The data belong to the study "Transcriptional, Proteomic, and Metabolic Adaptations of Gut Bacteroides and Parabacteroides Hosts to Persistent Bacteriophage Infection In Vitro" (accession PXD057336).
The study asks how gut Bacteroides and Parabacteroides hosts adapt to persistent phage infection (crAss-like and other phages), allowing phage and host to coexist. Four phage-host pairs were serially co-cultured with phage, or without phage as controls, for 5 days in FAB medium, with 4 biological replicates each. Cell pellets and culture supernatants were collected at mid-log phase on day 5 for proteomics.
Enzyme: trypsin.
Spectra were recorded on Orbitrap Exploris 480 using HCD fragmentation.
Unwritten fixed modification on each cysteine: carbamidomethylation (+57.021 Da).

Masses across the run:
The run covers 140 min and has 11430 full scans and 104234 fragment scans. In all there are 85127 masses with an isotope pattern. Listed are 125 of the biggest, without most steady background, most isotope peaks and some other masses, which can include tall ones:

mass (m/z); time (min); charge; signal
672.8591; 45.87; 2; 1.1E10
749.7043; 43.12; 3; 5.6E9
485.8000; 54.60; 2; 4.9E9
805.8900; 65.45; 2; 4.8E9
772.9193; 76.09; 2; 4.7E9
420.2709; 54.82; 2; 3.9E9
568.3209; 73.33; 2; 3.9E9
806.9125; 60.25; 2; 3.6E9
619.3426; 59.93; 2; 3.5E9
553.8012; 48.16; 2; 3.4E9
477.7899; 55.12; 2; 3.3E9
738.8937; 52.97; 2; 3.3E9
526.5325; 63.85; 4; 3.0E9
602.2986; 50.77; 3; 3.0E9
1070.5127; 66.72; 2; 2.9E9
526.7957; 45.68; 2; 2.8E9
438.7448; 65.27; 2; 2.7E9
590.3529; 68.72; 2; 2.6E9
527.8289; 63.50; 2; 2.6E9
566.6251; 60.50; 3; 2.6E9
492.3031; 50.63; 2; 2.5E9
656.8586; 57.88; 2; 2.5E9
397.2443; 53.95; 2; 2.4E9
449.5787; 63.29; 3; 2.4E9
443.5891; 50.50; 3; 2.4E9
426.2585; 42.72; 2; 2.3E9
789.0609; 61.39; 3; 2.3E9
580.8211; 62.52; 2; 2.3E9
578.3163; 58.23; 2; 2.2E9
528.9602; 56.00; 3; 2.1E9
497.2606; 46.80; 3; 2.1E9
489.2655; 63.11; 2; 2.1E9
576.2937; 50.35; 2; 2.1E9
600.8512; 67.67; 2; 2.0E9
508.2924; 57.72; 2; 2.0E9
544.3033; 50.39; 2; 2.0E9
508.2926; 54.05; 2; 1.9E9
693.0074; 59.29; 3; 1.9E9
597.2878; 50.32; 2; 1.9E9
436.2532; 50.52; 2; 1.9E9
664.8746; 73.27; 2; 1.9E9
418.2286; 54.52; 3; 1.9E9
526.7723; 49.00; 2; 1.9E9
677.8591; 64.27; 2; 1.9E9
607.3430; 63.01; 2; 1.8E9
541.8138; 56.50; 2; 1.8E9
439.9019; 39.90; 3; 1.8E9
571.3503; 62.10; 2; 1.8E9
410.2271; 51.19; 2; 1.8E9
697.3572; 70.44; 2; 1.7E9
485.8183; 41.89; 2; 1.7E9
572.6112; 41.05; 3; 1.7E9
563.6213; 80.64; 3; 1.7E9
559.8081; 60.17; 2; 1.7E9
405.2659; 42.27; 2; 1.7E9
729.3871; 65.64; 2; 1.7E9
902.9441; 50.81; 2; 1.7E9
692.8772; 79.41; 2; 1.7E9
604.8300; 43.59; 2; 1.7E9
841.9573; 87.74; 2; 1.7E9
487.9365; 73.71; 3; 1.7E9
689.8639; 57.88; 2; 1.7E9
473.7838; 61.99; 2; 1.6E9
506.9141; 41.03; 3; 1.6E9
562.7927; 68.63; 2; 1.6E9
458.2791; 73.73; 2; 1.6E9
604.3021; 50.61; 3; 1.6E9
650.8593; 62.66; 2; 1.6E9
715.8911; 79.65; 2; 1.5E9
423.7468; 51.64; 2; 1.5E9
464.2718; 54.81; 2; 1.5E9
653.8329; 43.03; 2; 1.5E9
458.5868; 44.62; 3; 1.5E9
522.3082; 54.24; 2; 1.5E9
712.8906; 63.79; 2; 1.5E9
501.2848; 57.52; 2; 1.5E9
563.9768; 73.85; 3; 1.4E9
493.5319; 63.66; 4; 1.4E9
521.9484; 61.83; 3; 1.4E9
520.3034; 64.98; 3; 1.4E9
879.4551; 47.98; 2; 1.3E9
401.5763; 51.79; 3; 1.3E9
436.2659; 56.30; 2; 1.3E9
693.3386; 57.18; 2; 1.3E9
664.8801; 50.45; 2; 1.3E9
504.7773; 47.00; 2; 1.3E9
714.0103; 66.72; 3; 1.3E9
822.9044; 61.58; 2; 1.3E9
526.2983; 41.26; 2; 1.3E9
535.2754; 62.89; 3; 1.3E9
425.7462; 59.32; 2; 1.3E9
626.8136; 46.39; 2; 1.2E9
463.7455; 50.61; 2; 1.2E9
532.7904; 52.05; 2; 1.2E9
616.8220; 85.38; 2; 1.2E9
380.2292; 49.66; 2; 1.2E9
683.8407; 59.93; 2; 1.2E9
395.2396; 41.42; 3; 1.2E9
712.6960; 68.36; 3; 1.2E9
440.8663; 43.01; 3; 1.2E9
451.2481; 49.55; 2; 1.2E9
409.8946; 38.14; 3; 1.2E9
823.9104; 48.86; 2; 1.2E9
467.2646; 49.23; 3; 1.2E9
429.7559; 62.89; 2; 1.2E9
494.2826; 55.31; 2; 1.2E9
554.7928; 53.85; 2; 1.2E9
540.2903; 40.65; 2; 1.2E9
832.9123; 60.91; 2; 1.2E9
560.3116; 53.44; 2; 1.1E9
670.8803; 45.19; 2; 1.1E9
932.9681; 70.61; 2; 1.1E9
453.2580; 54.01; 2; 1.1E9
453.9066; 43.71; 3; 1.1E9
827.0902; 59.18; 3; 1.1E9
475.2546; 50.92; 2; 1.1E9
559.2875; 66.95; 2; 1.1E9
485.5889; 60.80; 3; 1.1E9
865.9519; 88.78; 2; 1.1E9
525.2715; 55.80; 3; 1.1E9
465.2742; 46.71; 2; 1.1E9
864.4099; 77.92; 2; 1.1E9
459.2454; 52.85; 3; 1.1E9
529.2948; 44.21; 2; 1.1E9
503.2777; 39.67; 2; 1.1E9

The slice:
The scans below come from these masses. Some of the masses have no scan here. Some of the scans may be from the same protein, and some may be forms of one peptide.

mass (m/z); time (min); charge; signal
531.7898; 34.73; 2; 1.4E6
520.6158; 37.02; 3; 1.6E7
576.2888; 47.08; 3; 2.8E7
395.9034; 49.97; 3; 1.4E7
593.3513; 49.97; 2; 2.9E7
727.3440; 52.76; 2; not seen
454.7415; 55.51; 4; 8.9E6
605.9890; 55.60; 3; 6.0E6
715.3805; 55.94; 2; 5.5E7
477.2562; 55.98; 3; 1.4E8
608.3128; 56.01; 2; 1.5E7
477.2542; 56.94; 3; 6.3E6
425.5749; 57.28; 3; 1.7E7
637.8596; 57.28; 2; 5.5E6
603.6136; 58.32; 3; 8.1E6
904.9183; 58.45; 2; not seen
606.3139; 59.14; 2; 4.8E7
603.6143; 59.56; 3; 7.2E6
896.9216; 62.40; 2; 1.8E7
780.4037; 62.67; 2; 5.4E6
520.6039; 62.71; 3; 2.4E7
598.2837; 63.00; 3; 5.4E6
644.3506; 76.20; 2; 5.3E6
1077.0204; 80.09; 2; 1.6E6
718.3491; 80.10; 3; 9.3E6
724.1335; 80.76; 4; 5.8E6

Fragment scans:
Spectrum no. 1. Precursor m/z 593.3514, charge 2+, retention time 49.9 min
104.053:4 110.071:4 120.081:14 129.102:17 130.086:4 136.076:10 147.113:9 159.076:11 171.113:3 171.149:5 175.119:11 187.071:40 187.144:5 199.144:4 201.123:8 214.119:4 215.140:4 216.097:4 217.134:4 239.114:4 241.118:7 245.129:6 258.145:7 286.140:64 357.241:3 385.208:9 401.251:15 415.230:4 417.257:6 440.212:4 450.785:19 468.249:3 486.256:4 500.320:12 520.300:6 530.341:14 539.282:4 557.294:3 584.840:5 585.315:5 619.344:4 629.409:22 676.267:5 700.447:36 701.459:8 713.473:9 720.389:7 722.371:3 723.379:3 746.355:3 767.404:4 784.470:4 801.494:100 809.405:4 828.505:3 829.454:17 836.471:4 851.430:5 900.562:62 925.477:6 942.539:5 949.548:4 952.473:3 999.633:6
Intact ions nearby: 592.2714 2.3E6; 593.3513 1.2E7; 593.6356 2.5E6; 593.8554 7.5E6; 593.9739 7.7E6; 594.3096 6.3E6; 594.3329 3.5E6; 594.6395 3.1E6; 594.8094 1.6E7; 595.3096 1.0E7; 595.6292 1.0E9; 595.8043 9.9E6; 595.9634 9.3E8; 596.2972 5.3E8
Marked peaks: {"y1 +R": 175.119, "y3 +NK": 417.257, "y4 +I": 530.341, "y5 +V": 629.409, "y6 +A": 700.447, "y7 +T": 801.494, "y7++": 401.251, "y8 +V": 900.562, "y8++": 450.785, "y9 +V": 999.633, "y9++": 500.320, "b2 +DA": 187.071, "b3 +V": 286.140, "b4 +V": 385.208, "b5 +T": 486.256, "b6 +A": 557.294, "y7-NH3": 784.470, "b5-H2O": 468.249, "b6-H2O": 539.282, "a2": 159.076, "a3": 258.145, "p-NH3++": 584.840, "internal AV": 171.113, "internal VV-CO": 171.149, "internal VV": 199.144, "internal VT": 201.123}
Proposed peptides: {"DAVVTAVINKR": 0.99}
Protein: fructose-bisphosphate aldolase (DWX27_13295, A0A412P7Z0, Bacteroides intestinalis)

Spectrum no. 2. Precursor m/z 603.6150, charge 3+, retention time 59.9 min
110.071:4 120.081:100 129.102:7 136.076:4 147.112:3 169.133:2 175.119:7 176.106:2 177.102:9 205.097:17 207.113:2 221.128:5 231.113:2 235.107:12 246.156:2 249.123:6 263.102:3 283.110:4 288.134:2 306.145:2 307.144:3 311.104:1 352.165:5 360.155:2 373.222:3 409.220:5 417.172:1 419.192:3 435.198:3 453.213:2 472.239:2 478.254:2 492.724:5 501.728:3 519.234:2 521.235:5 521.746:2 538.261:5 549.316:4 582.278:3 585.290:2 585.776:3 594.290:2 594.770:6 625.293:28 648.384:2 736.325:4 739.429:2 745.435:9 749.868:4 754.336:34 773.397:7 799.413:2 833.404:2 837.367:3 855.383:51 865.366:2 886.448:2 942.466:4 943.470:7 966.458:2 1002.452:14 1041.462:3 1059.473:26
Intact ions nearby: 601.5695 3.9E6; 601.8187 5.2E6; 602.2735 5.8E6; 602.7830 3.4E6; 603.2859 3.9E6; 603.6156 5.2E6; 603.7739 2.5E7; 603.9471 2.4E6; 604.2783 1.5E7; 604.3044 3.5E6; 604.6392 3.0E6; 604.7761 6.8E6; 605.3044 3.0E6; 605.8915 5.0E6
Marked peaks: {"y1 +R": 175.119, "y6": 773.397, "y10++": 585.290, "y13++ +SEL": 749.868, "b2 +M(ox)Y": 311.104, "a2": 283.110, "p-CH4SO+++": 582.278, "immonium H": 110.071, "immonium Y": 136.076}
Proposed peptides: {"M(ox)YSELATSHPIDLCR": 0.90}
Protein: fructose-bisphosphate aldolase (DWX27_13295, A0A412P7Z0, Bacteroides intestinalis)

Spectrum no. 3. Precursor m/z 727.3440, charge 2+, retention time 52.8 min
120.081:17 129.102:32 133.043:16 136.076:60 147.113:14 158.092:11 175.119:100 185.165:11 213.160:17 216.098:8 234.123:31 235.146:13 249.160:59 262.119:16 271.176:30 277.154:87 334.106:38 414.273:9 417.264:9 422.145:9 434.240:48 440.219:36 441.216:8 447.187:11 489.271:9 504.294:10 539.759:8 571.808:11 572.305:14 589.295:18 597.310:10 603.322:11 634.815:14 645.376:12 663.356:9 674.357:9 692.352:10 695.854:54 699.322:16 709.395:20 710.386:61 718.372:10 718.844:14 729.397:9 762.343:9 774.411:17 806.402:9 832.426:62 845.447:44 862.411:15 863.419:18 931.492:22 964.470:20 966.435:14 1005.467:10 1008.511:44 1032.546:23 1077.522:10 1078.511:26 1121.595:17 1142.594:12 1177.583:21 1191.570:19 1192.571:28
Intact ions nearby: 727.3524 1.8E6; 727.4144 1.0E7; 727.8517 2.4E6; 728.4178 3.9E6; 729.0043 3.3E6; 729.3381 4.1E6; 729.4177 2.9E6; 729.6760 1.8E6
Marked peaks: {"y1 +R": 175.119, "y4 +LNS": 489.271, "y5 +N": 603.322, "y6 +A": 674.357, "y8 +GT": 832.426, "y9 +V": 931.492, "y10 +T": 1032.546, "y11 +C": 1192.571, "b2 +NF": 262.119, "b3 +C": 422.145, "b10": 1078.511, "y1-NH3": 158.092, "a2": 234.123, "immonium F": 120.081, "immonium C(cam)": 133.043}
Proposed peptides: {"NFCTVGTANLNSR": 0.99}
Protein: Cardiolipin synthase (HMPREF2531_05197, A0A139KNY5, Bacteroides intestinalis)

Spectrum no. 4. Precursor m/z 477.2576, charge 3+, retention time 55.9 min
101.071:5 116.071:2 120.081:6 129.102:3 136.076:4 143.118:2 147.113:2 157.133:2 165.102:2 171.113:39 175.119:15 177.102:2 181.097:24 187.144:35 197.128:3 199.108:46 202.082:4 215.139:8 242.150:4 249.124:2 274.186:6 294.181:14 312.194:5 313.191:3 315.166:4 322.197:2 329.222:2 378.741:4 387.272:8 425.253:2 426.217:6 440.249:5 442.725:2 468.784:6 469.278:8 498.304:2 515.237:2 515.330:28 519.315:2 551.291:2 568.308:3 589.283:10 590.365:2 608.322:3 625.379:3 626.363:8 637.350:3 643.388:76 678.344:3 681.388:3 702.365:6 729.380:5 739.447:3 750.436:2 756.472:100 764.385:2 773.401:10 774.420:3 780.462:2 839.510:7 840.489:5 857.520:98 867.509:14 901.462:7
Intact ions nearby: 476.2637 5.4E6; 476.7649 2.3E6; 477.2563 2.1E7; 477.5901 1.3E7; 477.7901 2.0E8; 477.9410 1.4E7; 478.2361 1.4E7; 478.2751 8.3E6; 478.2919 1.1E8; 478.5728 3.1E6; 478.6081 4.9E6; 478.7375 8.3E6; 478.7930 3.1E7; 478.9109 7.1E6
Marked peaks: {"y1 +R": 175.119, "y4 +GHG": 426.217, "y5 +Y": 589.283, "y6 +L": 702.365, "y7 +A": 773.401, "y8 +Q": 901.462, "y10++ +SL": 551.291, "y11++ +N": 608.322, "b2 +TL": 215.139, "y8-NH3++": 442.725, "b2-H2O": 197.128, "a2": 187.144, "immonium Q": 101.071, "immonium Y": 136.076}
Proposed peptides: {"TLNSLQALYGHGR": 0.99}
Protein: fructose-bisphosphate aldolase (DWX27_13295, A0A412P7Z0, Bacteroides intestinalis)
Probable second peptide in the scan: PTIQQLVR, charge 2, m/z 477.79; its peaks: b2 199.108, y2 274.186, y3 387.272, b4 440.249, y4 515.330, b5 568.308, y5 643.388, b6 681.388, y6 756.472, b7 780.462, y7 857.520

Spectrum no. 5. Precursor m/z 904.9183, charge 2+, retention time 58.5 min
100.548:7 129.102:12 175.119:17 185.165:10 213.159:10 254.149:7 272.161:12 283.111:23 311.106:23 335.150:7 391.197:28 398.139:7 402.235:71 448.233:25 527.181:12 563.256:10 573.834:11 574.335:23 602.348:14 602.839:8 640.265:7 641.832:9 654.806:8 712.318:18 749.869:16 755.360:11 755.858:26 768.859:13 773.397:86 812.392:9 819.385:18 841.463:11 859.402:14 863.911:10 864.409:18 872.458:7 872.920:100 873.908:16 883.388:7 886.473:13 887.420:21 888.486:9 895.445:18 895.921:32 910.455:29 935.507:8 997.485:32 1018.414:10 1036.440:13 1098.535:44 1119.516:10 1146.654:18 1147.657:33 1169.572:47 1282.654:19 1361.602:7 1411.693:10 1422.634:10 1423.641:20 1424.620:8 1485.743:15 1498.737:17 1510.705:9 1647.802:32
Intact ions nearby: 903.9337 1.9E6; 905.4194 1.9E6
Same neutral mass as scan 2, in a different charge state. The peaks in common include that scan's b2, y1, y6 and y13++.
Marked peaks: {"y1 +R": 175.119, "y2 +C": 335.150, "y3 +L": 448.233, "y4 +D": 563.256, "y6 +PI": 773.397, "y7 +H": 910.455, "y8 +S": 997.485, "y9 +T": 1098.535, "y10 +A": 1169.572, "y11 +L": 1282.654, "y11++": 641.832, "y12 +E": 1411.693, "y13 +S": 1498.737, "y13++": 749.869, "b2 +M(ox)Y": 311.106, "b3 +S": 398.139, "b4 +E": 527.181, "b5 +L": 640.265, "b9": 1036.440, "b12 +PID": 1361.602, "a2": 283.111, "p-CH4SO++": 872.920, "p-H2O++": 895.921}
Proposed peptides: {"M(ox)YSELATSHPIDLCR": 0.99}
Protein: fructose-bisphosphate aldolase (DWX27_13295, A0A412P7Z0, Bacteroides intestinalis)

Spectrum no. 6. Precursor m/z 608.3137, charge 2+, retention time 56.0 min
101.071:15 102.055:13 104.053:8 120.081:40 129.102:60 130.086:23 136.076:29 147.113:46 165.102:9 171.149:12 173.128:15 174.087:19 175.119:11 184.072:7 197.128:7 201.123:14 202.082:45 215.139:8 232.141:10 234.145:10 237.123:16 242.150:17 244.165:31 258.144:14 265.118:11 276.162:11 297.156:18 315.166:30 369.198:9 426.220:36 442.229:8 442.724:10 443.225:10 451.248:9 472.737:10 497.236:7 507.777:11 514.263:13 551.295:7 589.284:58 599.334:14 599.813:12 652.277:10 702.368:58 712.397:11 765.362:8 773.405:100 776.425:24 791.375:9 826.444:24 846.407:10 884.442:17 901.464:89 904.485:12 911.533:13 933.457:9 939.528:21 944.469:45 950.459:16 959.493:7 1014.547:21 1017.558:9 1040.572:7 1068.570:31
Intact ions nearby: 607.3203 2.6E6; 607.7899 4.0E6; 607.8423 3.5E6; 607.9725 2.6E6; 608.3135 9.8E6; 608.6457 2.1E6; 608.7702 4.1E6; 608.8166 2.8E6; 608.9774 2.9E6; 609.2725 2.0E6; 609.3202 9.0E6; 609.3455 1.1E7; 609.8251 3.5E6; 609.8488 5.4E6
Relative to scan 4, the neutral mass is about 214.14 Da lighter. The two peak together, so the shorter may have broken off the longer in the ion source. The peaks in common include that scan's y1, y4, y5, y6, y7, y8 and y10++.
Marked peaks: {"y1 +R": 175.119, "y2 +G": 232.141, "y3 +H": 369.198, "y4 +G": 426.220, "y5 +Y": 589.284, "y6 +L": 702.368, "y7 +A": 773.405, "y8 +Q": 901.464, "y9 +L": 1014.547, "y9++": 507.777, "y10++ +S": 551.295, "b2 +NS": 202.082, "b3 +L": 315.166, "b4 +Q": 443.225, "b5 +A": 514.263, "y8-NH3": 884.442, "y8-NH3++": 442.724, "b2-H2O": 184.072, "b3-H2O": 297.156, "b5-NH3": 497.236, "a2": 174.087, "internal SL-CO": 173.128, "internal SL": 201.123, "internal LQ": 242.150, "immonium Q": 101.071, "immonium Y": 136.076}
Proposed peptides: {"NSLQALYGHGR": 0.99}
Protein: fructose-bisphosphate aldolase (DWX27_13295, A0A412P7Z0, Bacteroides intestinalis)

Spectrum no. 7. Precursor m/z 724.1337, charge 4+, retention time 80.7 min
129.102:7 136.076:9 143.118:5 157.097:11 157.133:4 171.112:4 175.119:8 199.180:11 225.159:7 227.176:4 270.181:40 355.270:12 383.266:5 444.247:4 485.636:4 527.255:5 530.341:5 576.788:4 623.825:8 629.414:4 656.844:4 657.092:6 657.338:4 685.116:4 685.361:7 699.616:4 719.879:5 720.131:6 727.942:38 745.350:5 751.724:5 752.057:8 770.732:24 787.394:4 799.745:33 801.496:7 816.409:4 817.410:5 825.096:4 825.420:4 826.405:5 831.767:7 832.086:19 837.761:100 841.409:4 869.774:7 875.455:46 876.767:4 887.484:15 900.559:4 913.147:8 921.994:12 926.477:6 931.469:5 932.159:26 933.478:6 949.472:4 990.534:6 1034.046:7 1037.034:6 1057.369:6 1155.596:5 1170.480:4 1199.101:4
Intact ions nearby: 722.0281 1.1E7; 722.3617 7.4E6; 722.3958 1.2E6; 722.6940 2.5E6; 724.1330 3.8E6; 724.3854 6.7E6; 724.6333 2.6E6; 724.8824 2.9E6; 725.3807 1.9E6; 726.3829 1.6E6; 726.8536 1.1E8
Relative to scan 1, the neutral mass is about 1707.82 Da heavier. Shared peaks include scan 1's y1, y4, y5, y7 and y8.
Marked peaks: {"y1 +R": 175.119, "y4 +INK": 530.341, "y5 +V": 629.414, "y7 +TA": 801.496, "y8 +V": 900.559, "y13++": 727.942, "y13+++": 485.636, "y17++": 921.994, "y18++ +H": 990.534, "y19++ +S": 1034.046, "y21+++ +GE": 751.724, "y22++ +G": 1155.596, "y22+++": 770.732, "y23++ +S": 1199.101, "y23+++": 799.745, "y24+++ +N": 837.761, "y25+++ +I": 875.455, "y25++++": 656.844, "y26+++ +L": 913.147, "y26++++": 685.116, "y27+++ +G": 932.159, "b2 +VG": 157.097, "b3 +L": 270.181, "b4 +I": 383.266, "a2": 129.102, "a4": 355.270, "p-NH3++++": 719.879, "internal GL-CO": 143.118, "internal GL": 171.112, "internal LI-CO": 199.180, "internal LI": 227.176, "y25++++ iso1": 657.092, "y25++++ iso2": 657.338, "y26++++ iso1": 685.361, "p-NH3++++ iso1": 720.131, "y21+++ iso1": 752.057}
Proposed peptides: {"VGLINSGGESHGESDLRDAVVTAVINKR": 0.99}
Protein: fructose-bisphosphate aldolase (DWX27_13295, A0A412P7Z0, Bacteroides intestinalis)

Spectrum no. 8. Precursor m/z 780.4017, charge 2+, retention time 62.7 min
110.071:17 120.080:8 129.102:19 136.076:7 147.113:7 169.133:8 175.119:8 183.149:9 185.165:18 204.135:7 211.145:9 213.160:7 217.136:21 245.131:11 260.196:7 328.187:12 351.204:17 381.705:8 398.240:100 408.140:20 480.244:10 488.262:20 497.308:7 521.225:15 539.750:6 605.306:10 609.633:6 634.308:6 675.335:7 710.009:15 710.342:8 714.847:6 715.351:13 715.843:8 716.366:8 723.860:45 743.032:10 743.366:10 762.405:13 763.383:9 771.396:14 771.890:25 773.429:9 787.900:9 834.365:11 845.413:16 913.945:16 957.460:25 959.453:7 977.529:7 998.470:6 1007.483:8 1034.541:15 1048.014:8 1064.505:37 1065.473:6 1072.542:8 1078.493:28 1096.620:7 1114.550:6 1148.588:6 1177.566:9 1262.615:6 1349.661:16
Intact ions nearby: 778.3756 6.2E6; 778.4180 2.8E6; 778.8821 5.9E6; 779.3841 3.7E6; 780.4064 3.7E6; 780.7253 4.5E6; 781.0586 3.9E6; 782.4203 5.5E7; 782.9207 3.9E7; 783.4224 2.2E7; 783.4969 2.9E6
Marked peaks: {"y1 +K": 147.113, "y2 +G": 204.135, "y3 +F": 351.204, "y4 +H": 488.262, "y7 +TAI": 773.429, "y9 +GF": 977.529, "y10 +G": 1034.541, "y11 +N": 1148.588, "y13 +SN": 1349.661, "y13++": 675.335, "y14++ +P": 723.860, "b2 +LP": 211.145, "b10": 959.453, "b11 +I": 1072.542, "b12++ +H": 605.306, "y1-H2O": 129.102, "y14-NH3++": 715.351, "a2": 183.149, "p-H2O++": 771.396, "p-NH3++": 771.890, "immonium H": 110.071, "immonium F": 120.080}
Proposed peptides: {"LPSNNGGFTAIHFGK": 0.99}
Protein: fructose-bisphosphate aldolase (DWX27_13295, A0A412P7Z0, Bacteroides intestinalis)

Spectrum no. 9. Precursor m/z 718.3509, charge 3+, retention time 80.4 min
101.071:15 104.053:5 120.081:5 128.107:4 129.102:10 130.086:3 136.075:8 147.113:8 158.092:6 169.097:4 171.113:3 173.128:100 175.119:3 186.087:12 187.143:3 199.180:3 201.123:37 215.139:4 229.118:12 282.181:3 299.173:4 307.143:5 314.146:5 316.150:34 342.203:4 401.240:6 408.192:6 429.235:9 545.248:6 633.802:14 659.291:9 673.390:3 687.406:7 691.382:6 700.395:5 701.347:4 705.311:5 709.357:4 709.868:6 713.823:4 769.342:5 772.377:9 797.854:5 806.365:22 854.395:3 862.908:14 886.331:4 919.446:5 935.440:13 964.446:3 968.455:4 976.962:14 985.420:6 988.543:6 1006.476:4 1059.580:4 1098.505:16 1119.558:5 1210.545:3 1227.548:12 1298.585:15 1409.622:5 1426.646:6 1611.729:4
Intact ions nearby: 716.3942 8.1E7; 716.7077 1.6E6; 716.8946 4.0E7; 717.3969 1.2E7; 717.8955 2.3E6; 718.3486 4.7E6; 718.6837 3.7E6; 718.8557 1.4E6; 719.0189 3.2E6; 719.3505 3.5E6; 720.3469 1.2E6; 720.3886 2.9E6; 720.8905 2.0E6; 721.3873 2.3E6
Marked peaks: {"y1 +K": 147.113, "y2 +C": 307.143, "y3 +T": 408.192, "y4 +H": 545.248, "y5 +N": 659.291, "y6 +L": 772.377, "y7 +Y": 935.440, "y8 +Y": 1098.505, "y9 +E": 1227.548, "y10 +A": 1298.585, "y11 +Q": 1426.646, "y11++": 713.823, "y13 +GQ": 1611.729, "y13++": 806.365, "y14++ +L": 862.908, "y15++ +L": 919.446, "y16++ +D": 976.962, "b2 +TV": 201.123, "b3 +D": 316.150, "b4 +L": 429.235, "y1-H2O": 129.102, "y1-NH3": 130.086, "y11-NH3": 1409.622, "y11-NH3++": 705.311, "y12-NH3++": 769.342, "y13-NH3++": 797.854, "y14-NH3++": 854.395, "y16-NH3++": 968.455, "a2": 173.128, "a4": 401.240, "internal GQ-CO": 158.092, "internal LG": 171.113, "internal GQ": 186.087, "internal DL": 229.118, "internal LGQ": 299.173, "internal GQQ": 314.146, "internal DLL": 342.203, "immonium Q": 101.071, "immonium Y": 136.075}
Proposed peptides: {"TVDLLGQQAEYYLNHTCK": 0.99}
Protein: fructose-bisphosphate aldolase (DWX27_13295, A0A412P7Z0, Bacteroides intestinalis)

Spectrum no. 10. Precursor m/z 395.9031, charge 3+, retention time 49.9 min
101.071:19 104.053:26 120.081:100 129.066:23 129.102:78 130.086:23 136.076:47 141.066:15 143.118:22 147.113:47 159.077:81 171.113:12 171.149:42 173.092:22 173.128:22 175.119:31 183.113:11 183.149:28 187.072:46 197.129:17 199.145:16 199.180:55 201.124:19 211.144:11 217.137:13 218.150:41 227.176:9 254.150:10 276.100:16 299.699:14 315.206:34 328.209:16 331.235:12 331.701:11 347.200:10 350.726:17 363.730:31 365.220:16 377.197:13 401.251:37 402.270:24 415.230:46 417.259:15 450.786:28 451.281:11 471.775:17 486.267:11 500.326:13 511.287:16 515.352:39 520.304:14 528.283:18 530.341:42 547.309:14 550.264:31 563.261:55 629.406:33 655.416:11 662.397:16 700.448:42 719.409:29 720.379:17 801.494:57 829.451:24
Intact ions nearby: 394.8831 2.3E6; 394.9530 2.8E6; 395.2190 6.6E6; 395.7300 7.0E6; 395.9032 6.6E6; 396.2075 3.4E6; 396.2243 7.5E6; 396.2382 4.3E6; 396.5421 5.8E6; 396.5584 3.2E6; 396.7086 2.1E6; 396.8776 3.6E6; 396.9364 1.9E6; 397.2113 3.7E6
Same neutral mass as scan 1, at another charge and at about the same time. Shared peaks include that scan's y3, y4, y5, y6, y7, y7++, y8++ and y9++.
Marked peaks: {"y1 +R": 175.119, "y3 +NK": 417.259, "y4 +I": 530.341, "y5 +V": 629.406, "y5++": 315.206, "y6 +A": 700.448, "y6++": 350.726, "y7 +T": 801.494, "y7++": 401.251, "y8++ +V": 450.786, "y9++ +V": 500.326, "b2 +DA": 187.072, "a2": 159.077}
Proposed peptides: {"DAVVTAVINKR": 0.99}
Protein: fructose-bisphosphate aldolase (DWX27_13295, A0A412P7Z0, Bacteroides intestinalis)
Probable second peptide in the scan: AGM(ox)IALAK, charge 2, m/z 395.73; its peaks: b2 129.066, y1 147.113, y2 218.150, b3 276.100, y3 331.235, y4 402.270, y5 515.352, y7 719.409

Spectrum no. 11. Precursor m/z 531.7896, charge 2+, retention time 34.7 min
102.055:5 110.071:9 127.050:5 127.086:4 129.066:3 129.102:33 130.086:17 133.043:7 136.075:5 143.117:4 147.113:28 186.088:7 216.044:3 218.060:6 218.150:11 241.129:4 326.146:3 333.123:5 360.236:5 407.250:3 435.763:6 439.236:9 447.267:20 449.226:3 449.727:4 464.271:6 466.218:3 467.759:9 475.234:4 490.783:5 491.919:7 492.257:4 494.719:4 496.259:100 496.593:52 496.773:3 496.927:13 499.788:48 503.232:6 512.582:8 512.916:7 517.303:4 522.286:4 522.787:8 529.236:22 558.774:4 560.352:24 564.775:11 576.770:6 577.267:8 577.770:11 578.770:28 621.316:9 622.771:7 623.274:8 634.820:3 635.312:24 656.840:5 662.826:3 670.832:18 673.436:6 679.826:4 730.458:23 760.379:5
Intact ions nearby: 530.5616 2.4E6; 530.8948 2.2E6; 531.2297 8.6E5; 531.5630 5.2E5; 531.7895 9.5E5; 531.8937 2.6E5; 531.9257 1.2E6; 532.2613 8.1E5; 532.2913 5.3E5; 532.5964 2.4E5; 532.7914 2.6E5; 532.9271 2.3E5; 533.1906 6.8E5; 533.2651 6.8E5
Marked peaks: {"y1 +K": 147.113, "y3 +GR": 360.236, "y4 +S": 447.267, "y5 +I": 560.352, "y6 +L": 673.436, "y7 +G": 730.458, "y9++ +GM(ox)": 467.759, "b2 +AG": 129.066, "b3 +G": 186.088, "b4 +M(ox)": 333.123, "b6 +GL": 503.232, "y1-H2O": 129.102, "y1-NH3": 130.086, "y9-CH4SO++": 435.763, "b5-CH4SO": 326.146, "a6": 475.234, "p-CH4SO++": 499.788, "p-H2O++": 522.787}
Proposed peptides: {"AGGM(ox)GLISGRK": 0.99}
Protein: fructose-bisphosphate aldolase (DWX27_13295, A0A412P7Z0, Bacteroides intestinalis)

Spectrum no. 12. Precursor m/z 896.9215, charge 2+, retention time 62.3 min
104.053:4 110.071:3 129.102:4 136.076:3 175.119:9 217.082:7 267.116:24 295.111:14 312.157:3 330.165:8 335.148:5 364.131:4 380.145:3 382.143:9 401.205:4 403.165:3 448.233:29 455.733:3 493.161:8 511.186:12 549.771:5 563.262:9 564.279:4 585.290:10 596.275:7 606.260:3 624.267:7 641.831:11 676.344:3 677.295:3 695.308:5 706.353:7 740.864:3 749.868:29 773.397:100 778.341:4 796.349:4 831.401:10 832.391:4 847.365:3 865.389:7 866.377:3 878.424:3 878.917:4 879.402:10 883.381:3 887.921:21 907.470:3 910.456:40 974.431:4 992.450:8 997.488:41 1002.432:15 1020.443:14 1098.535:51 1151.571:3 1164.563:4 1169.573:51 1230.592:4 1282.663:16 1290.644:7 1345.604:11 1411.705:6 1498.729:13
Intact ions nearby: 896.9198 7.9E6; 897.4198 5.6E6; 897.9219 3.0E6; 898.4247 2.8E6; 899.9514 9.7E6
Compared with scan 5, the neutral mass is about 15.99 Da lighter. Recurring here: scan 5's y8, y9, y10, y11, y11++, y12, y13 and y13++. Shifted by that mass: that scan's b2 to 295.111, b3 to 382.143, b4 to 511.186, b5 to 624.267, b9 to 1020.443.
Marked peaks: {"y1 +R": 175.119, "y2 +C": 335.148, "y3 +L": 448.233, "y4 +D": 563.262, "y5 +I": 676.344, "y6 +P": 773.397, "y7 +H": 910.456, "y7++": 455.733, "y8 +S": 997.488, "y9 +T": 1098.535, "y9++": 549.771, "y10 +A": 1169.573, "y10++": 585.290, "y11 +L": 1282.663, "y11++": 641.831, "y12 +E": 1411.705, "y12++": 706.353, "y13 +S": 1498.729, "y13++": 749.868, "y14++ +Y": 831.401, "b2 +MY": 295.111, "b3 +S": 382.143, "b4 +E": 511.186, "b5 +L": 624.267, "b6 +A": 695.308, "b7 +T": 796.349, "b8 +S": 883.381, "b9 +H": 1020.443, "b11 +PI": 1230.592, "b12 +D": 1345.604, "y10-H2O": 1151.571, "y13-H2O++": 740.864, "b3-H2O": 364.131, "b5-H2O": 606.260, "b6-H2O": 677.295, "b7-H2O": 778.341, "b9-H2O": 1002.432, "a2": 267.116, "a5": 596.275, "a9": 992.450, "p-H2O++": 887.921, "internal SE": 217.082, "internal SEL-H2O": 312.157, "internal SEL": 330.165, "internal YSE": 380.145, "internal SELA": 401.205, "immonium M": 104.053, "immonium H": 110.071, "immonium Y": 136.076}
Proposed peptides: {"MYSELATSHPIDLCR": 0.99}
Protein: fructose-bisphosphate aldolase (DWX27_13295, A0A412P7Z0, Bacteroides intestinalis)

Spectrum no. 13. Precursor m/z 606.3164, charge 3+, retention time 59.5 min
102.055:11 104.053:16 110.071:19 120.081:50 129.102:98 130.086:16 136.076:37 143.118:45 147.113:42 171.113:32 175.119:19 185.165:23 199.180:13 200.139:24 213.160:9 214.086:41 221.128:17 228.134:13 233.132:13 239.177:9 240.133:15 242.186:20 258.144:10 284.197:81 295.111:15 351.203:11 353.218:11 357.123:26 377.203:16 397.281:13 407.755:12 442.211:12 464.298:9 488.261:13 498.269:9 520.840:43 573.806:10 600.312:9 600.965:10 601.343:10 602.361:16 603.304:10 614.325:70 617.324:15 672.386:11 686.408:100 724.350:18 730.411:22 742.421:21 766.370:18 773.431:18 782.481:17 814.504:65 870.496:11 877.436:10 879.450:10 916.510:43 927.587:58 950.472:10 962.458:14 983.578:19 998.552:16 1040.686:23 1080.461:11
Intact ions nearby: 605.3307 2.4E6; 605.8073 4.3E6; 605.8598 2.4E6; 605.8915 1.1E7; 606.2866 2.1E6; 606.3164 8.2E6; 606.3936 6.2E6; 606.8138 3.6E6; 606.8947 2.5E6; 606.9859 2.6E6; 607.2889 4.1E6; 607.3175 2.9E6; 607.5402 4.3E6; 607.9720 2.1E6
Relative to scan 8, the neutral mass is about 257.14 Da heavier. Shared peaks include scan 8's y1, y3, y4 and y7.
Marked peaks: {"y1 +K": 147.113, "y3 +FG": 351.203, "y4 +H": 488.261, "y5 +I": 601.343, "y6 +A": 672.386, "y7 +T": 773.431, "y14++": 724.350, "y1-H2O": 129.102, "y1-NH3": 130.086, "b2-NH3": 240.133, "b2-H2O++": 120.081, "b3-NH3": 353.218, "b7-NH3": 766.370, "p-H2O+++": 600.312, "immonium H": 110.071}
Proposed peptides: {"QKLPSNN(deam)GGFTAIHFGK": 0.65, "QKLPSN(deam)NGGFTAIHFGK": 0.20}
Protein: fructose-bisphosphate aldolase (DWX27_13295, A0A412P7Z0, Bacteroides intestinalis), if the peptide is right

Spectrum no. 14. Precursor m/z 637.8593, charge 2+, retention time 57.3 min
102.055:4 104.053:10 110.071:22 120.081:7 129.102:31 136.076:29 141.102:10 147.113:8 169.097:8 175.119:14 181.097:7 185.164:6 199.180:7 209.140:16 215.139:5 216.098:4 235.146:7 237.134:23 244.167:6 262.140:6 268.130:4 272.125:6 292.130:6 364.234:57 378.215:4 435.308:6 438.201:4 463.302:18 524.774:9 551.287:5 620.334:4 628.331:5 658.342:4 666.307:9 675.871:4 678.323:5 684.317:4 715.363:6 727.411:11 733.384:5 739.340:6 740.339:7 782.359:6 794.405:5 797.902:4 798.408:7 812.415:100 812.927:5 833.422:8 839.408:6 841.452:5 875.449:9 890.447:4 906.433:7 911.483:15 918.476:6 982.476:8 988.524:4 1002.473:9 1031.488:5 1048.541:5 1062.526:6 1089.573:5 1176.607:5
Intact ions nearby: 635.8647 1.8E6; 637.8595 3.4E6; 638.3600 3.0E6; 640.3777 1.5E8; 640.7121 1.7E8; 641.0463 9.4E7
Marked peaks: {"y1 +K": 147.113, "y2 +D": 262.140, "y6": 658.342, "y7 +G": 715.363, "y8 +P": 812.415, "y9 +V": 911.483, "y10 +H": 1048.541, "y10++": 524.774, "b3 +LIH": 364.234, "b4 +V": 463.302, "y1-H2O": 129.102, "y8-H2O": 794.405, "a2": 199.180, "a4": 435.308, "internal PGPDA": 438.201, "immonium H": 110.071}
Proposed peptides: {"LIHVPGPDAIDK": 0.99}
Protein: fructose-bisphosphate aldolase (DWX27_13295, A0A412P7Z0, Bacteroides intestinalis)

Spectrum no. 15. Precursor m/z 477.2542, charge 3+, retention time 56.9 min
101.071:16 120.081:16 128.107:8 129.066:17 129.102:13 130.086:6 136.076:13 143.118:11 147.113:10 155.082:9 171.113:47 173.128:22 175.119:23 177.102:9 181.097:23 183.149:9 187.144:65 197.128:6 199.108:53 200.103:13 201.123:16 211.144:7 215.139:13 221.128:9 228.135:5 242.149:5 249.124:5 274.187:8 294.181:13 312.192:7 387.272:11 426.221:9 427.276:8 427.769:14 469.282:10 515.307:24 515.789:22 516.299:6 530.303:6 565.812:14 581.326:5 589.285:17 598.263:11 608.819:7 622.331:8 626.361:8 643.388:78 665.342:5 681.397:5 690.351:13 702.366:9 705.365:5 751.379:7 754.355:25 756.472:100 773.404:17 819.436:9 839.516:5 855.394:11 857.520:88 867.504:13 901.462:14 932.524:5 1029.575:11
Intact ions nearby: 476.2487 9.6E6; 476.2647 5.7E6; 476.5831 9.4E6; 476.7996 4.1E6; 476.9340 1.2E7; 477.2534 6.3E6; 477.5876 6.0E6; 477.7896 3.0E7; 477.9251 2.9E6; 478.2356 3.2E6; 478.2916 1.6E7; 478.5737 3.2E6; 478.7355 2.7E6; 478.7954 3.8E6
Same precursor as scan 4. Recurring here: scan 4's b2, y1, y4, y5, y6, y7 and y8.
Marked peaks: {"y1 +R": 175.119, "y4 +GHG": 426.221, "y5 +Y": 589.285, "y6 +L": 702.366, "y7 +A": 773.404, "y8 +Q": 901.462, "b2 +TL": 215.139, "b2-H2O": 197.128, "a2": 187.144, "immonium Q": 101.071, "immonium Y": 136.076}
Proposed peptides: {"TLNSLQALYGHGR": 0.99}
Protein: fructose-bisphosphate aldolase (DWX27_13295, A0A412P7Z0, Bacteroides intestinalis)
Probable second peptide in the scan: AGAVTPLTHSSFLK, charge 3, m/z 476.93; its peaks: b2 129.066, y1 147.113, b3 200.103, y5 581.326, y7 819.436, y8 932.524, y9 1029.575

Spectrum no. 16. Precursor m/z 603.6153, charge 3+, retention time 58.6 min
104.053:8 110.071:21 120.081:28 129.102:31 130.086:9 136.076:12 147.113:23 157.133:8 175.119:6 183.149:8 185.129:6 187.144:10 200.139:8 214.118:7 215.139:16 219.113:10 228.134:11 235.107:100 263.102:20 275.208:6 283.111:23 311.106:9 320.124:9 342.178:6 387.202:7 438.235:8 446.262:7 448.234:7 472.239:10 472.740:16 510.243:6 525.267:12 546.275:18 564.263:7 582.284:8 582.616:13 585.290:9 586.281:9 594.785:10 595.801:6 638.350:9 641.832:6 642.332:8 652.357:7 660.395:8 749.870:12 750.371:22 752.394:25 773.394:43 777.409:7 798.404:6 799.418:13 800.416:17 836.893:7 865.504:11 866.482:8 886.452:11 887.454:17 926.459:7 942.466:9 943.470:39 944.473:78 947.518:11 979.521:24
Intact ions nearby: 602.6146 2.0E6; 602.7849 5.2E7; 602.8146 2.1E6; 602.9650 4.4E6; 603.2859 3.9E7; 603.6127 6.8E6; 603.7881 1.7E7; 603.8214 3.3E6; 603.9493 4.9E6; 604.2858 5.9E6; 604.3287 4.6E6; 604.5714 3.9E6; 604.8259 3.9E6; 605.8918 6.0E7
The same precursor as scan 2. The peaks in common include that scan's b2, y1, y6, y10++ and y13++.
Marked peaks: {"y1 +R": 175.119, "y3 +LC": 448.234, "y6 +PID": 773.394, "y6++": 387.202, "y10++": 585.290, "y11++ +L": 641.832, "y13++ +SE": 749.870, "b2 +M(ox)Y": 311.106, "a2": 283.111, "p-CH4SO+++": 582.284, "immonium M": 104.053, "immonium H": 110.071, "immonium Y": 136.076, "p-CH4SO+++ iso1": 582.616, "y11++ iso1": 642.332, "y13++ iso1": 750.371}
Proposed peptides: {"M(ox)YSELATSHPIDLCR": 0.90}
Protein: fructose-bisphosphate aldolase (DWX27_13295, A0A412P7Z0, Bacteroides intestinalis)
Probable second peptide in the scan: AGVNLNLSYQK, charge 2, m/z 603.83; its peaks: y1 147.113, b3 228.134, b4 342.178, y3 438.235, y4 525.267, y5 638.350, y6 752.394, y8 979.521

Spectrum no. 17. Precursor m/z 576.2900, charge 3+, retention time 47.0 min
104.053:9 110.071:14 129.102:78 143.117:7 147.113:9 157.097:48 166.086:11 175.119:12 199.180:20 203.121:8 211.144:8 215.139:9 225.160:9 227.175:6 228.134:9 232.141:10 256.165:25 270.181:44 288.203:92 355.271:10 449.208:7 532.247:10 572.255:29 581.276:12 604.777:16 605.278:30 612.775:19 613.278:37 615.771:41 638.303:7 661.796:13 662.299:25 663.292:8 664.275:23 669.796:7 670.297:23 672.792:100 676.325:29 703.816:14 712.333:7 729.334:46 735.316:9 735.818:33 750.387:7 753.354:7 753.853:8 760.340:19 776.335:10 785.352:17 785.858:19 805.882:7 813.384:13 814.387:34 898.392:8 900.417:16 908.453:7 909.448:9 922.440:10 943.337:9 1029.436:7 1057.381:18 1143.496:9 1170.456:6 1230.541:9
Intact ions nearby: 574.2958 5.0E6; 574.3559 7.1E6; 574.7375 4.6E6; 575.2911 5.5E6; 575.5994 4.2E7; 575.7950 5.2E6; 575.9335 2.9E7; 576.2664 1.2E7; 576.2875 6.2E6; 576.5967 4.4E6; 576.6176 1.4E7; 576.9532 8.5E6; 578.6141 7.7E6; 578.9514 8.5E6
Compared with scan 7, this peptide measures about 1166.66 Da lighter. The peaks in common include that scan's b2, b3 and y1. Moved by the same mass, divided by the ion's charge: that scan's y22++ to 572.255 (y11++ here), y23++ to 615.771 (y12++ here).
Marked peaks: {"y1 +R": 175.119, "y2 +L": 288.203, "y6": 676.325, "y7 +H": 813.384, "y8 +S": 900.417, "y11 +GGE": 1143.496, "y11++": 572.255, "y12 +S": 1230.541, "y12++": 615.771, "y13++ +N": 672.792, "y14++ +I": 729.334, "y16++ +GL": 814.387, "b2 +VG": 157.097, "b3 +L": 270.181, "y13-NH3++": 664.275, "a2": 129.102, "internal LI-CO": 199.180, "internal LI": 227.175, "internal IN": 228.134, "immonium H": 110.071}
Proposed peptides: {"VGLINSGGESHGESDLR": 0.90}
Protein: fructose-bisphosphate aldolase (DWX27_13295, A0A412P7Z0, Bacteroides intestinalis)

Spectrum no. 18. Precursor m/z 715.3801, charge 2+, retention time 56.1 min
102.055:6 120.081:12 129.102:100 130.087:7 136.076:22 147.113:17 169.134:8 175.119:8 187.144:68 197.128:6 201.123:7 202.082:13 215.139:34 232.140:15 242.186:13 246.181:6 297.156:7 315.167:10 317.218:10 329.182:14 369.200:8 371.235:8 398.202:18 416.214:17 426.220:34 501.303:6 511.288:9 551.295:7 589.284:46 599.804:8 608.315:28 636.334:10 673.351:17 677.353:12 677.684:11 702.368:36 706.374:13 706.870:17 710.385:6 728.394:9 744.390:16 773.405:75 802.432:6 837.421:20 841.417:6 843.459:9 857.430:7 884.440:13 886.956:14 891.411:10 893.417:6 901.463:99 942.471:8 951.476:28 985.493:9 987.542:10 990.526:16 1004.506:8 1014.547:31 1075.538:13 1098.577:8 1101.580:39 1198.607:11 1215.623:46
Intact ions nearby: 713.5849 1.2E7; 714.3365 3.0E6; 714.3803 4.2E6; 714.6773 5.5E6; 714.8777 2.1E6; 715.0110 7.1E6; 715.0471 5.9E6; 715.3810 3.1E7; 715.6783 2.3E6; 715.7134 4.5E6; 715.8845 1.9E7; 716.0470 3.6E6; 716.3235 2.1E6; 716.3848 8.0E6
Same neutral mass as scan 15, in a different charge state. The peaks in common include that scan's b2, y1, y4, y5, y6, y7 and y8.
Marked peaks: {"y1 +R": 175.119, "y2 +G": 232.140, "y3 +H": 369.200, "y4 +G": 426.220, "y5 +Y": 589.284, "y6 +L": 702.368, "y7 +A": 773.405, "y8 +Q": 901.463, "y9 +L": 1014.547, "y10 +S": 1101.580, "y10++": 551.295, "y11 +N": 1215.623, "y11++": 608.315, "b2 +TL": 215.139, "b3 +N": 329.182, "b4 +S": 416.214, "b7 +LQA": 728.394, "y8-NH3": 884.440, "b2-H2O": 197.128, "b4-H2O": 398.202, "b5-H2O": 511.288, "b7-H2O": 710.385, "a2": 187.144, "p-H2O++": 706.374, "p-NH3++": 706.870, "internal SL": 201.123, "internal NS": 202.082, "internal LNS-H2O": 297.156, "internal LNS": 315.167, "immonium Y": 136.076}
Proposed peptides: {"TLNSLQALYGHGR": 0.99}
Protein: fructose-bisphosphate aldolase (DWX27_13295, A0A412P7Z0, Bacteroides intestinalis)
Probable second peptide in the scan: VSGM(ox)AAEGGNYVFVAPDKEGK, charge 3, m/z 714.68; its peaks: y1 147.113, y6 673.351, y7 744.390, y8 843.459, y9 990.526

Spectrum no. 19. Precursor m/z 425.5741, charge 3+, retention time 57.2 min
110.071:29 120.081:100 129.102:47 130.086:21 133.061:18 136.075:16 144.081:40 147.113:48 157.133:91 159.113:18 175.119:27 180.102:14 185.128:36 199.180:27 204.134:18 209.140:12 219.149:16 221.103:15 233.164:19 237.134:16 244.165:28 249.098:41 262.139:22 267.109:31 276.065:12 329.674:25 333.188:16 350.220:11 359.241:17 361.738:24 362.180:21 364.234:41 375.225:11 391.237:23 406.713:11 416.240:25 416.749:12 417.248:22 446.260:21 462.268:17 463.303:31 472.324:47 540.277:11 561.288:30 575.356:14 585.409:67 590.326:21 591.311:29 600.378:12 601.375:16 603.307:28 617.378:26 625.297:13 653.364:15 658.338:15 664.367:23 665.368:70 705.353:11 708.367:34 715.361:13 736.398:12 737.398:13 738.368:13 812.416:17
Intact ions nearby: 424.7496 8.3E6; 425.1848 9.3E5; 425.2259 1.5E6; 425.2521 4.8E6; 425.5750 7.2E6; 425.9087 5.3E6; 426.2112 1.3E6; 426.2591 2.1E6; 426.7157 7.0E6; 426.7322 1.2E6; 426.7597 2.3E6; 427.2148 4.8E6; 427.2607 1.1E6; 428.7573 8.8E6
The same neutral mass as scan 14, at another charge and at about the same time. Shared peaks include that scan's b3, b4, y1, y2, y6, y7 and y8.
Marked peaks: {"y1 +K": 147.113, "y2 +D": 262.139, "y3 +I": 375.225, "y4 +A": 446.260, "y5 +D": 561.288, "y6 +P": 658.338, "y6++": 329.674, "y7 +G": 715.361, "y8 +P": 812.416, "y8++": 406.713, "b3 +LIH": 364.234, "b4 +V": 463.303, "b6 +PG": 617.378, "y1-H2O": 129.102, "y1-NH3": 130.086, "a2": 199.180, "internal IHV": 350.220, "immonium H": 110.071}
Proposed peptides: {"LIHVPGPDAIDK": 0.99}
Protein: fructose-bisphosphate aldolase (DWX27_13295, A0A412P7Z0, Bacteroides intestinalis)

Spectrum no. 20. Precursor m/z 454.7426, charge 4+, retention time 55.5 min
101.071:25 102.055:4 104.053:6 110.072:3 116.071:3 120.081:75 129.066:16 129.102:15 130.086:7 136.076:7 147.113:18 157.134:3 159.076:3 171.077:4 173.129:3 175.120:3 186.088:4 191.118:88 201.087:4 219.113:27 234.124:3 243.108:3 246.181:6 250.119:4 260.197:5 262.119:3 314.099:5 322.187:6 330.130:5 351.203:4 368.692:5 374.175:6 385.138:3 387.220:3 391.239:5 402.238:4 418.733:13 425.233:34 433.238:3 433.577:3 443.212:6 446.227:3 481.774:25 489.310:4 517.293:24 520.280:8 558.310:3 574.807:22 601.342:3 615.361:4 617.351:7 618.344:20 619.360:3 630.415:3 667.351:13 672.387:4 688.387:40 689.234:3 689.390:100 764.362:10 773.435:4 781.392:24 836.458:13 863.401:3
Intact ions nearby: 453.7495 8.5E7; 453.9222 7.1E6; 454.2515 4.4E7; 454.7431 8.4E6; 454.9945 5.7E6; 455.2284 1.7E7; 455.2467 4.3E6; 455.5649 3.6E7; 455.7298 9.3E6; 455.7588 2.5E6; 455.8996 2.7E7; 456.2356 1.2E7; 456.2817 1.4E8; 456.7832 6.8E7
Relative to scan 8, this peptide measures about 256.15 Da heavier. Shared peaks include that scan's y1, y3 and y7.
Marked peaks: {"y1 +K": 147.113, "y3 +FG": 351.203, "y5 +IH": 601.342, "y6 +A": 672.387, "y7 +T": 773.435, "y7++": 387.220, "y11++": 574.807, "y1-H2O": 129.102, "y1-NH3": 130.086, "b2-H2O++": 120.081, "a1": 101.071, "internal GGF": 262.119, "internal AIH": 322.187, "immonium H": 110.072}
Proposed peptides: {"QKLPSNNGGFTAIHFGK": 0.90}
Protein: fructose-bisphosphate aldolase (DWX27_13295, A0A412P7Z0, Bacteroides intestinalis)
Probable second peptide in the scan: GANFEMLK, charge 2, m/z 455.23; its peaks: b2 129.066, b3 243.108, y2 260.197, y3 391.239, y4 520.280, y5 667.351, y6 781.392

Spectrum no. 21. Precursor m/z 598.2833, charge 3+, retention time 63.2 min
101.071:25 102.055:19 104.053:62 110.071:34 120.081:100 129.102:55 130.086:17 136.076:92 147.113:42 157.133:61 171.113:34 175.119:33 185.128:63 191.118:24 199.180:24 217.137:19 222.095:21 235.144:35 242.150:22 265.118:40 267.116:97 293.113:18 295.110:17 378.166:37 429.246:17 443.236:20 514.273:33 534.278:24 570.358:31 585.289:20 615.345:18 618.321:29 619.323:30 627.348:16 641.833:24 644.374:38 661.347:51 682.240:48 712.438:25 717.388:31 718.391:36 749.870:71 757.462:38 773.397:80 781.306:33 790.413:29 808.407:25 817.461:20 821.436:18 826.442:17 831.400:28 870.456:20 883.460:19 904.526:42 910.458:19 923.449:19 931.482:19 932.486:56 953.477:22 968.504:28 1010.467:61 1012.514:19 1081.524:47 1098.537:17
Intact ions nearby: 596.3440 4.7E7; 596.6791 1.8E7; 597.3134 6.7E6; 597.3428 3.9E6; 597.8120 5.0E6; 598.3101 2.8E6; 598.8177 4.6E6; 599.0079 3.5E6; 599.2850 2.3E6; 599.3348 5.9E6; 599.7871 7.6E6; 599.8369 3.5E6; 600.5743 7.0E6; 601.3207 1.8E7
The same neutral mass as scan 12, in a different charge state. Recurring here: scan 12's y1, y6, y7, y9, y10++, y11++, y13++ and y14++.
Marked peaks: {"y1 +R": 175.119, "y6": 773.397, "y7 +H": 910.458, "y9 +TS": 1098.537, "y10++ +A": 585.289, "y11++ +L": 641.833, "y13++ +SE": 749.870, "y14++ +Y": 831.400, "b2 +MY": 295.110, "a2": 267.116, "immonium E": 102.055, "immonium M": 104.053, "immonium H": 110.071, "immonium Y": 136.076}
Proposed peptides: {"MYSELATSHPIDLCR": 0.99}
Protein: fructose-bisphosphate aldolase (DWX27_13295, A0A412P7Z0, Bacteroides intestinalis)
Probable second peptide in the scan: VYDVVISDGAR, charge 2, m/z 597.31; its peaks: b3 378.166, y6 618.321, y7 717.388, y9 931.482

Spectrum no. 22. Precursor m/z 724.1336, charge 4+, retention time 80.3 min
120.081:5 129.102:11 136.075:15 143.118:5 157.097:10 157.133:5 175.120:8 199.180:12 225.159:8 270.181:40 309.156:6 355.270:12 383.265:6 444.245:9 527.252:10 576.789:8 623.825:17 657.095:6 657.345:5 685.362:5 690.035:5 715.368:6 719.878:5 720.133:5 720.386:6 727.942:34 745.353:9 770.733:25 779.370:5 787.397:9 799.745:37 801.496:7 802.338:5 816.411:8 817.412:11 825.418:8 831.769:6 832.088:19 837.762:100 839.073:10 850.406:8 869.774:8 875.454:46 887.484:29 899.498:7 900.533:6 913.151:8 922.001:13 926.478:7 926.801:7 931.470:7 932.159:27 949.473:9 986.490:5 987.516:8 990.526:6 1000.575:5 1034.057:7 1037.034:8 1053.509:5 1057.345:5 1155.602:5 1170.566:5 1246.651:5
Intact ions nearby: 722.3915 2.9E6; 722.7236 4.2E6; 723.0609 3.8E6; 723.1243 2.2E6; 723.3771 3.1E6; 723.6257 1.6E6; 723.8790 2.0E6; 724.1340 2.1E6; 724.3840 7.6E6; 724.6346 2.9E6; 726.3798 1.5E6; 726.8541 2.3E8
Same precursor as scan 7 and at about the same time. Shared peaks include that scan's y19++, y22++, y22+++, y23+++, y24+++, y25+++, y26+++ and y27+++.
Marked peaks: {"y1 +R": 175.120, "y7": 801.496, "y13++": 727.942, "y17++": 922.001, "y18++ +H": 990.526, "y19++ +S": 1034.057, "y22++ +GGE": 1155.602, "y22+++": 770.733, "y23+++ +S": 799.745, "y24+++ +N": 837.762, "y25+++ +I": 875.454, "y26+++ +L": 913.151, "y27+++ +G": 932.159, "b2 +VG": 157.097, "b3 +L": 270.181, "b4 +I": 383.265, "a2": 129.102, "a4": 355.270, "p-NH3++++": 719.878, "p-NH3++++ iso1": 720.133, "p-NH3++++ iso2": 720.386}
Proposed peptides: {"VGLINSGGESHGESDLRDAVVTAVINKR": 0.90}
Protein: fructose-bisphosphate aldolase (DWX27_13295, A0A412P7Z0, Bacteroides intestinalis)

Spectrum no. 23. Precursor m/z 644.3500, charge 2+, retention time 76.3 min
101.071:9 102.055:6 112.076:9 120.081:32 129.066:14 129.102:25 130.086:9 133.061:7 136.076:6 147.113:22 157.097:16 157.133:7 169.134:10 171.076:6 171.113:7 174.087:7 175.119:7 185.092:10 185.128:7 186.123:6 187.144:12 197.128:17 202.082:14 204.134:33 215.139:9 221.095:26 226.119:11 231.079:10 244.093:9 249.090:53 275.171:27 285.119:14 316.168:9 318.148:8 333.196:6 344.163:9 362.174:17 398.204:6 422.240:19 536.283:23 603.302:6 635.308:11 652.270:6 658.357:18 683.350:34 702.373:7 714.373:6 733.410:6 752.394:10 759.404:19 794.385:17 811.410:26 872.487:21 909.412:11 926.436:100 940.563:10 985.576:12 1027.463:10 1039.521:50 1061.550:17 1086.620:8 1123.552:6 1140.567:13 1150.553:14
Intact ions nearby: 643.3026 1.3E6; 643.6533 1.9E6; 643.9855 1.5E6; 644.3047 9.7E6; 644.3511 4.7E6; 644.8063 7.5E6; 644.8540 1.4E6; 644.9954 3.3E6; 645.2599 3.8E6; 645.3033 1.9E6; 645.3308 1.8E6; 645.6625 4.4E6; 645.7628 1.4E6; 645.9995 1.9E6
Marked peaks: {"y1 +K": 147.113, "y2 +W": 333.196, "y5 +PEV": 658.357, "y6 +T": 759.404, "y7 +L": 872.487, "y8 +L": 985.576, "y9 +T": 1086.620, "b2 +NS": 202.082, "y1-H2O": 129.102, "y1-NH3": 130.086, "y2-NH3": 316.168, "b3-H2O": 285.119, "b4-H2O": 398.204, "a2": 174.087, "immonium E": 102.055}
Proposed peptides: {"NSTLLTPEVWK": 0.99}
Protein: Cardiolipin synthase (HMPREF2531_05197, A0A139KNY5, Bacteroides intestinalis)
Probable second peptide in the scan: M(ox)TIDQFNFAGK, charge 2, m/z 644.31; its peaks: y2 204.134, b2 249.090, y3 275.171, b3 362.174, y4 422.240, y5 536.283, y6 683.350, y7 811.410, y8 926.436, y9 1039.521, y10 1140.567

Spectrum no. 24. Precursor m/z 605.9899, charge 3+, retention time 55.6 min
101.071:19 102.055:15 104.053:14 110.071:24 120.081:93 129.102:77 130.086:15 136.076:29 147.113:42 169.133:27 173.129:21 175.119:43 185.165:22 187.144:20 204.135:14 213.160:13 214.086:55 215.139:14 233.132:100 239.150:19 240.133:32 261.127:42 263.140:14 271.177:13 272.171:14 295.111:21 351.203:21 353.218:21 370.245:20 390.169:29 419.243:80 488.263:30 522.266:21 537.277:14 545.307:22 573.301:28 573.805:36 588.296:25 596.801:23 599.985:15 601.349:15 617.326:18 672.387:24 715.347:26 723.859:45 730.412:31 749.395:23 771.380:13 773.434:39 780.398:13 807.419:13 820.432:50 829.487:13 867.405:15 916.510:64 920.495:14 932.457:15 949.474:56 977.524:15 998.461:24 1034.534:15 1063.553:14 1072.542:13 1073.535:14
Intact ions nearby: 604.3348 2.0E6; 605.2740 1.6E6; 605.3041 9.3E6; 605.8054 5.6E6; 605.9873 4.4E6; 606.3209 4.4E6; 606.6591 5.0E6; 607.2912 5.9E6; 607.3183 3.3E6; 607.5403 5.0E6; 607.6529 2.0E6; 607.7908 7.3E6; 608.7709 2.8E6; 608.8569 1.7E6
Same neutral mass as scan 20, at another charge and at about the same time. Recurring here: scan 20's y1, y3, y5, y6 and y7.
Marked peaks: {"y1 +K": 147.113, "y2 +G": 204.135, "y3 +F": 351.203, "y4 +H": 488.263, "y5 +I": 601.349, "y6 +A": 672.387, "y7 +T": 773.434, "y8 +F": 920.495, "y9 +G": 977.524, "y10 +G": 1034.534, "y14++": 723.859, "y15++ +L": 780.398, "b3 +QKL": 370.245, "b10++": 522.266, "y1-H2O": 129.102, "y1-NH3": 130.086, "y14-NH3++": 715.347, "b2-H2O": 239.150, "b2-NH3": 240.133, "b2-H2O++": 120.081, "b3-NH3": 353.218, "a1": 101.071, "p-H2O+++": 599.985, "immonium H": 110.071}
Proposed peptides: {"QKLPSNNGGFTAIHFGK": 0.99}
Protein: fructose-bisphosphate aldolase (DWX27_13295, A0A412P7Z0, Bacteroides intestinalis)
Probable second peptide in the scan: M(ox)LEANINNFK, charge 2, m/z 605.30; its peaks: b2 261.127, b3 390.169, y6 749.395, y7 820.432, y8 949.474

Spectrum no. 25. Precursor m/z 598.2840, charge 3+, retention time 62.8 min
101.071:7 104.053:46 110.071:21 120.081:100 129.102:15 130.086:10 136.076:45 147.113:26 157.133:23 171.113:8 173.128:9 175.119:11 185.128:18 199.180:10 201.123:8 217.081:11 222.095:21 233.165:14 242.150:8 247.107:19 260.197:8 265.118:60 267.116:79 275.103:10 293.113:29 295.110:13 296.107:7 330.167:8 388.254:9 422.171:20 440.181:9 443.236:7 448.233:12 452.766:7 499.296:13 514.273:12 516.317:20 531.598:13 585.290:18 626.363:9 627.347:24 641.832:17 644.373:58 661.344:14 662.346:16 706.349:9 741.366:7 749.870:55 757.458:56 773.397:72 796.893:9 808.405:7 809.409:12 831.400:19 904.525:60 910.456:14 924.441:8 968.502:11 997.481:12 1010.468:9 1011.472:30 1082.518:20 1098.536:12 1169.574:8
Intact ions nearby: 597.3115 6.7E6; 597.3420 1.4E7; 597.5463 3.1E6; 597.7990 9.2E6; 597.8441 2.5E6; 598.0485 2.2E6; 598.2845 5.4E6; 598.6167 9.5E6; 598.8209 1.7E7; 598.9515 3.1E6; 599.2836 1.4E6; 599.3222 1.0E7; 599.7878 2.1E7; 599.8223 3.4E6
The same neutral mass as scan 12, in a different charge state and at about the same time. The peaks in common include scan 12's y8, y9, y10, y10++, y11++, y12++, y13++ and y14++.
Marked peaks: {"y1 +R": 175.119, "y3 +LC": 448.233, "y6 +PID": 773.397, "y7 +H": 910.456, "y8 +S": 997.481, "y9 +T": 1098.536, "y10 +A": 1169.574, "y10++": 585.290, "y11++ +L": 641.832, "y12++ +E": 706.349, "y13++ +S": 749.870, "y14++ +Y": 831.400, "b2 +MY": 295.110, "y5-NH3++": 330.167, "a2": 267.116, "immonium M": 104.053, "immonium H": 110.071, "immonium Y": 136.076}
Proposed peptides: {"MYSELATSHPIDLCR": 0.99}
Protein: fructose-bisphosphate aldolase (DWX27_13295, A0A412P7Z0, Bacteroides intestinalis)
Probable second peptide in the scan: EYFLQQQIK, charge 2, m/z 598.82; its peaks: y1 147.113, y2 260.197, b2 293.113, y3 388.254, b3 440.181, y4 516.317, y5 644.373, y6 757.458, y7 904.525

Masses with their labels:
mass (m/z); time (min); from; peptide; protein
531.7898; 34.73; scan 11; AGGM(ox)GLISGRK; fructose-bisphosphate aldolase (A0A412P7Z0)
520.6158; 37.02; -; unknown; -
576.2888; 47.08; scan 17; VGLINSGGESHGESDLR; fructose-bisphosphate aldolase (A0A412P7Z0)
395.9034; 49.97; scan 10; DAVVTAVINKR; fructose-bisphosphate aldolase (A0A412P7Z0)
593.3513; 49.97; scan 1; DAVVTAVINKR; fructose-bisphosphate aldolase (A0A412P7Z0)
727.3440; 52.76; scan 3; NFCTVGTANLNSR; Cardiolipin synthase (A0A139KNY5)
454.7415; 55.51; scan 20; QKLPSNNGGFTAIHFGK; fructose-bisphosphate aldolase (A0A412P7Z0)
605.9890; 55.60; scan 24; QKLPSNNGGFTAIHFGK; fructose-bisphosphate aldolase (A0A412P7Z0)
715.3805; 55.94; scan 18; TLNSLQALYGHGR; fructose-bisphosphate aldolase (A0A412P7Z0)
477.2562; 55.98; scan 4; TLNSLQALYGHGR; fructose-bisphosphate aldolase (A0A412P7Z0)
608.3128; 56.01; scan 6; NSLQALYGHGR; fructose-bisphosphate aldolase (A0A412P7Z0)
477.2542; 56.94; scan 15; TLNSLQALYGHGR; fructose-bisphosphate aldolase (A0A412P7Z0)
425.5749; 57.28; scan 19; LIHVPGPDAIDK; fructose-bisphosphate aldolase (A0A412P7Z0)
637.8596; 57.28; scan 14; LIHVPGPDAIDK; fructose-bisphosphate aldolase (A0A412P7Z0)
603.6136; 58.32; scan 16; M(ox)YSELATSHPIDLCR; fructose-bisphosphate aldolase (A0A412P7Z0)
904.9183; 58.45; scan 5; M(ox)YSELATSHPIDLCR; fructose-bisphosphate aldolase (A0A412P7Z0)
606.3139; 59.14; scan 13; QKLPSNN(deam)GGFTAIHFGK (uncertain); fructose-bisphosphate aldolase (A0A412P7Z0), if the peptide is right
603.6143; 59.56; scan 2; M(ox)YSELATSHPIDLCR; fructose-bisphosphate aldolase (A0A412P7Z0)
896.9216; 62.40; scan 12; MYSELATSHPIDLCR; fructose-bisphosphate aldolase (A0A412P7Z0)
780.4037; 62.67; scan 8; LPSNNGGFTAIHFGK; fructose-bisphosphate aldolase (A0A412P7Z0)
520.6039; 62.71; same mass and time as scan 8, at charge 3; LPSNNGGFTAIHFGK; fructose-bisphosphate aldolase (A0A412P7Z0)
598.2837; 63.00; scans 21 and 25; MYSELATSHPIDLCR; fructose-bisphosphate aldolase (A0A412P7Z0)
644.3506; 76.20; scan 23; NSTLLTPEVWK; Cardiolipin synthase (A0A139KNY5)
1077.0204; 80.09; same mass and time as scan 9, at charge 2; TVDLLGQQAEYYLNHTCK; fructose-bisphosphate aldolase (A0A412P7Z0)
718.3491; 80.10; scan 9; TVDLLGQQAEYYLNHTCK; fructose-bisphosphate aldolase (A0A412P7Z0)
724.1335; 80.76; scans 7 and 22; VGLINSGGESHGESDLRDAVVTAVINKR; fructose-bisphosphate aldolase (A0A412P7Z0)

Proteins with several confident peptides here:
- Scans 1, 2, 4, 5, 6, 7, 8, 9, 10, 11, 12, 14, 15, 16, 17, 18, 19, 20, 21, 22, 24 and 25: 11 peptides of fructose-bisphosphate aldolase (DWX27_13295, A0A412P7Z0, Bacteroides intestinalis). These scans cover residues 4-21, 27-38, 49-61, 238-254, 259-273 and 284-322 of its 350 residues. Scan 13 may belong here too.
- Scans 3 and 23: 2 peptides of Cardiolipin synthase (HMPREF2531_05197, A0A139KNY5, Bacteroides intestinalis). These scans cover residues 309-321 and 352-362 of its 382 residues.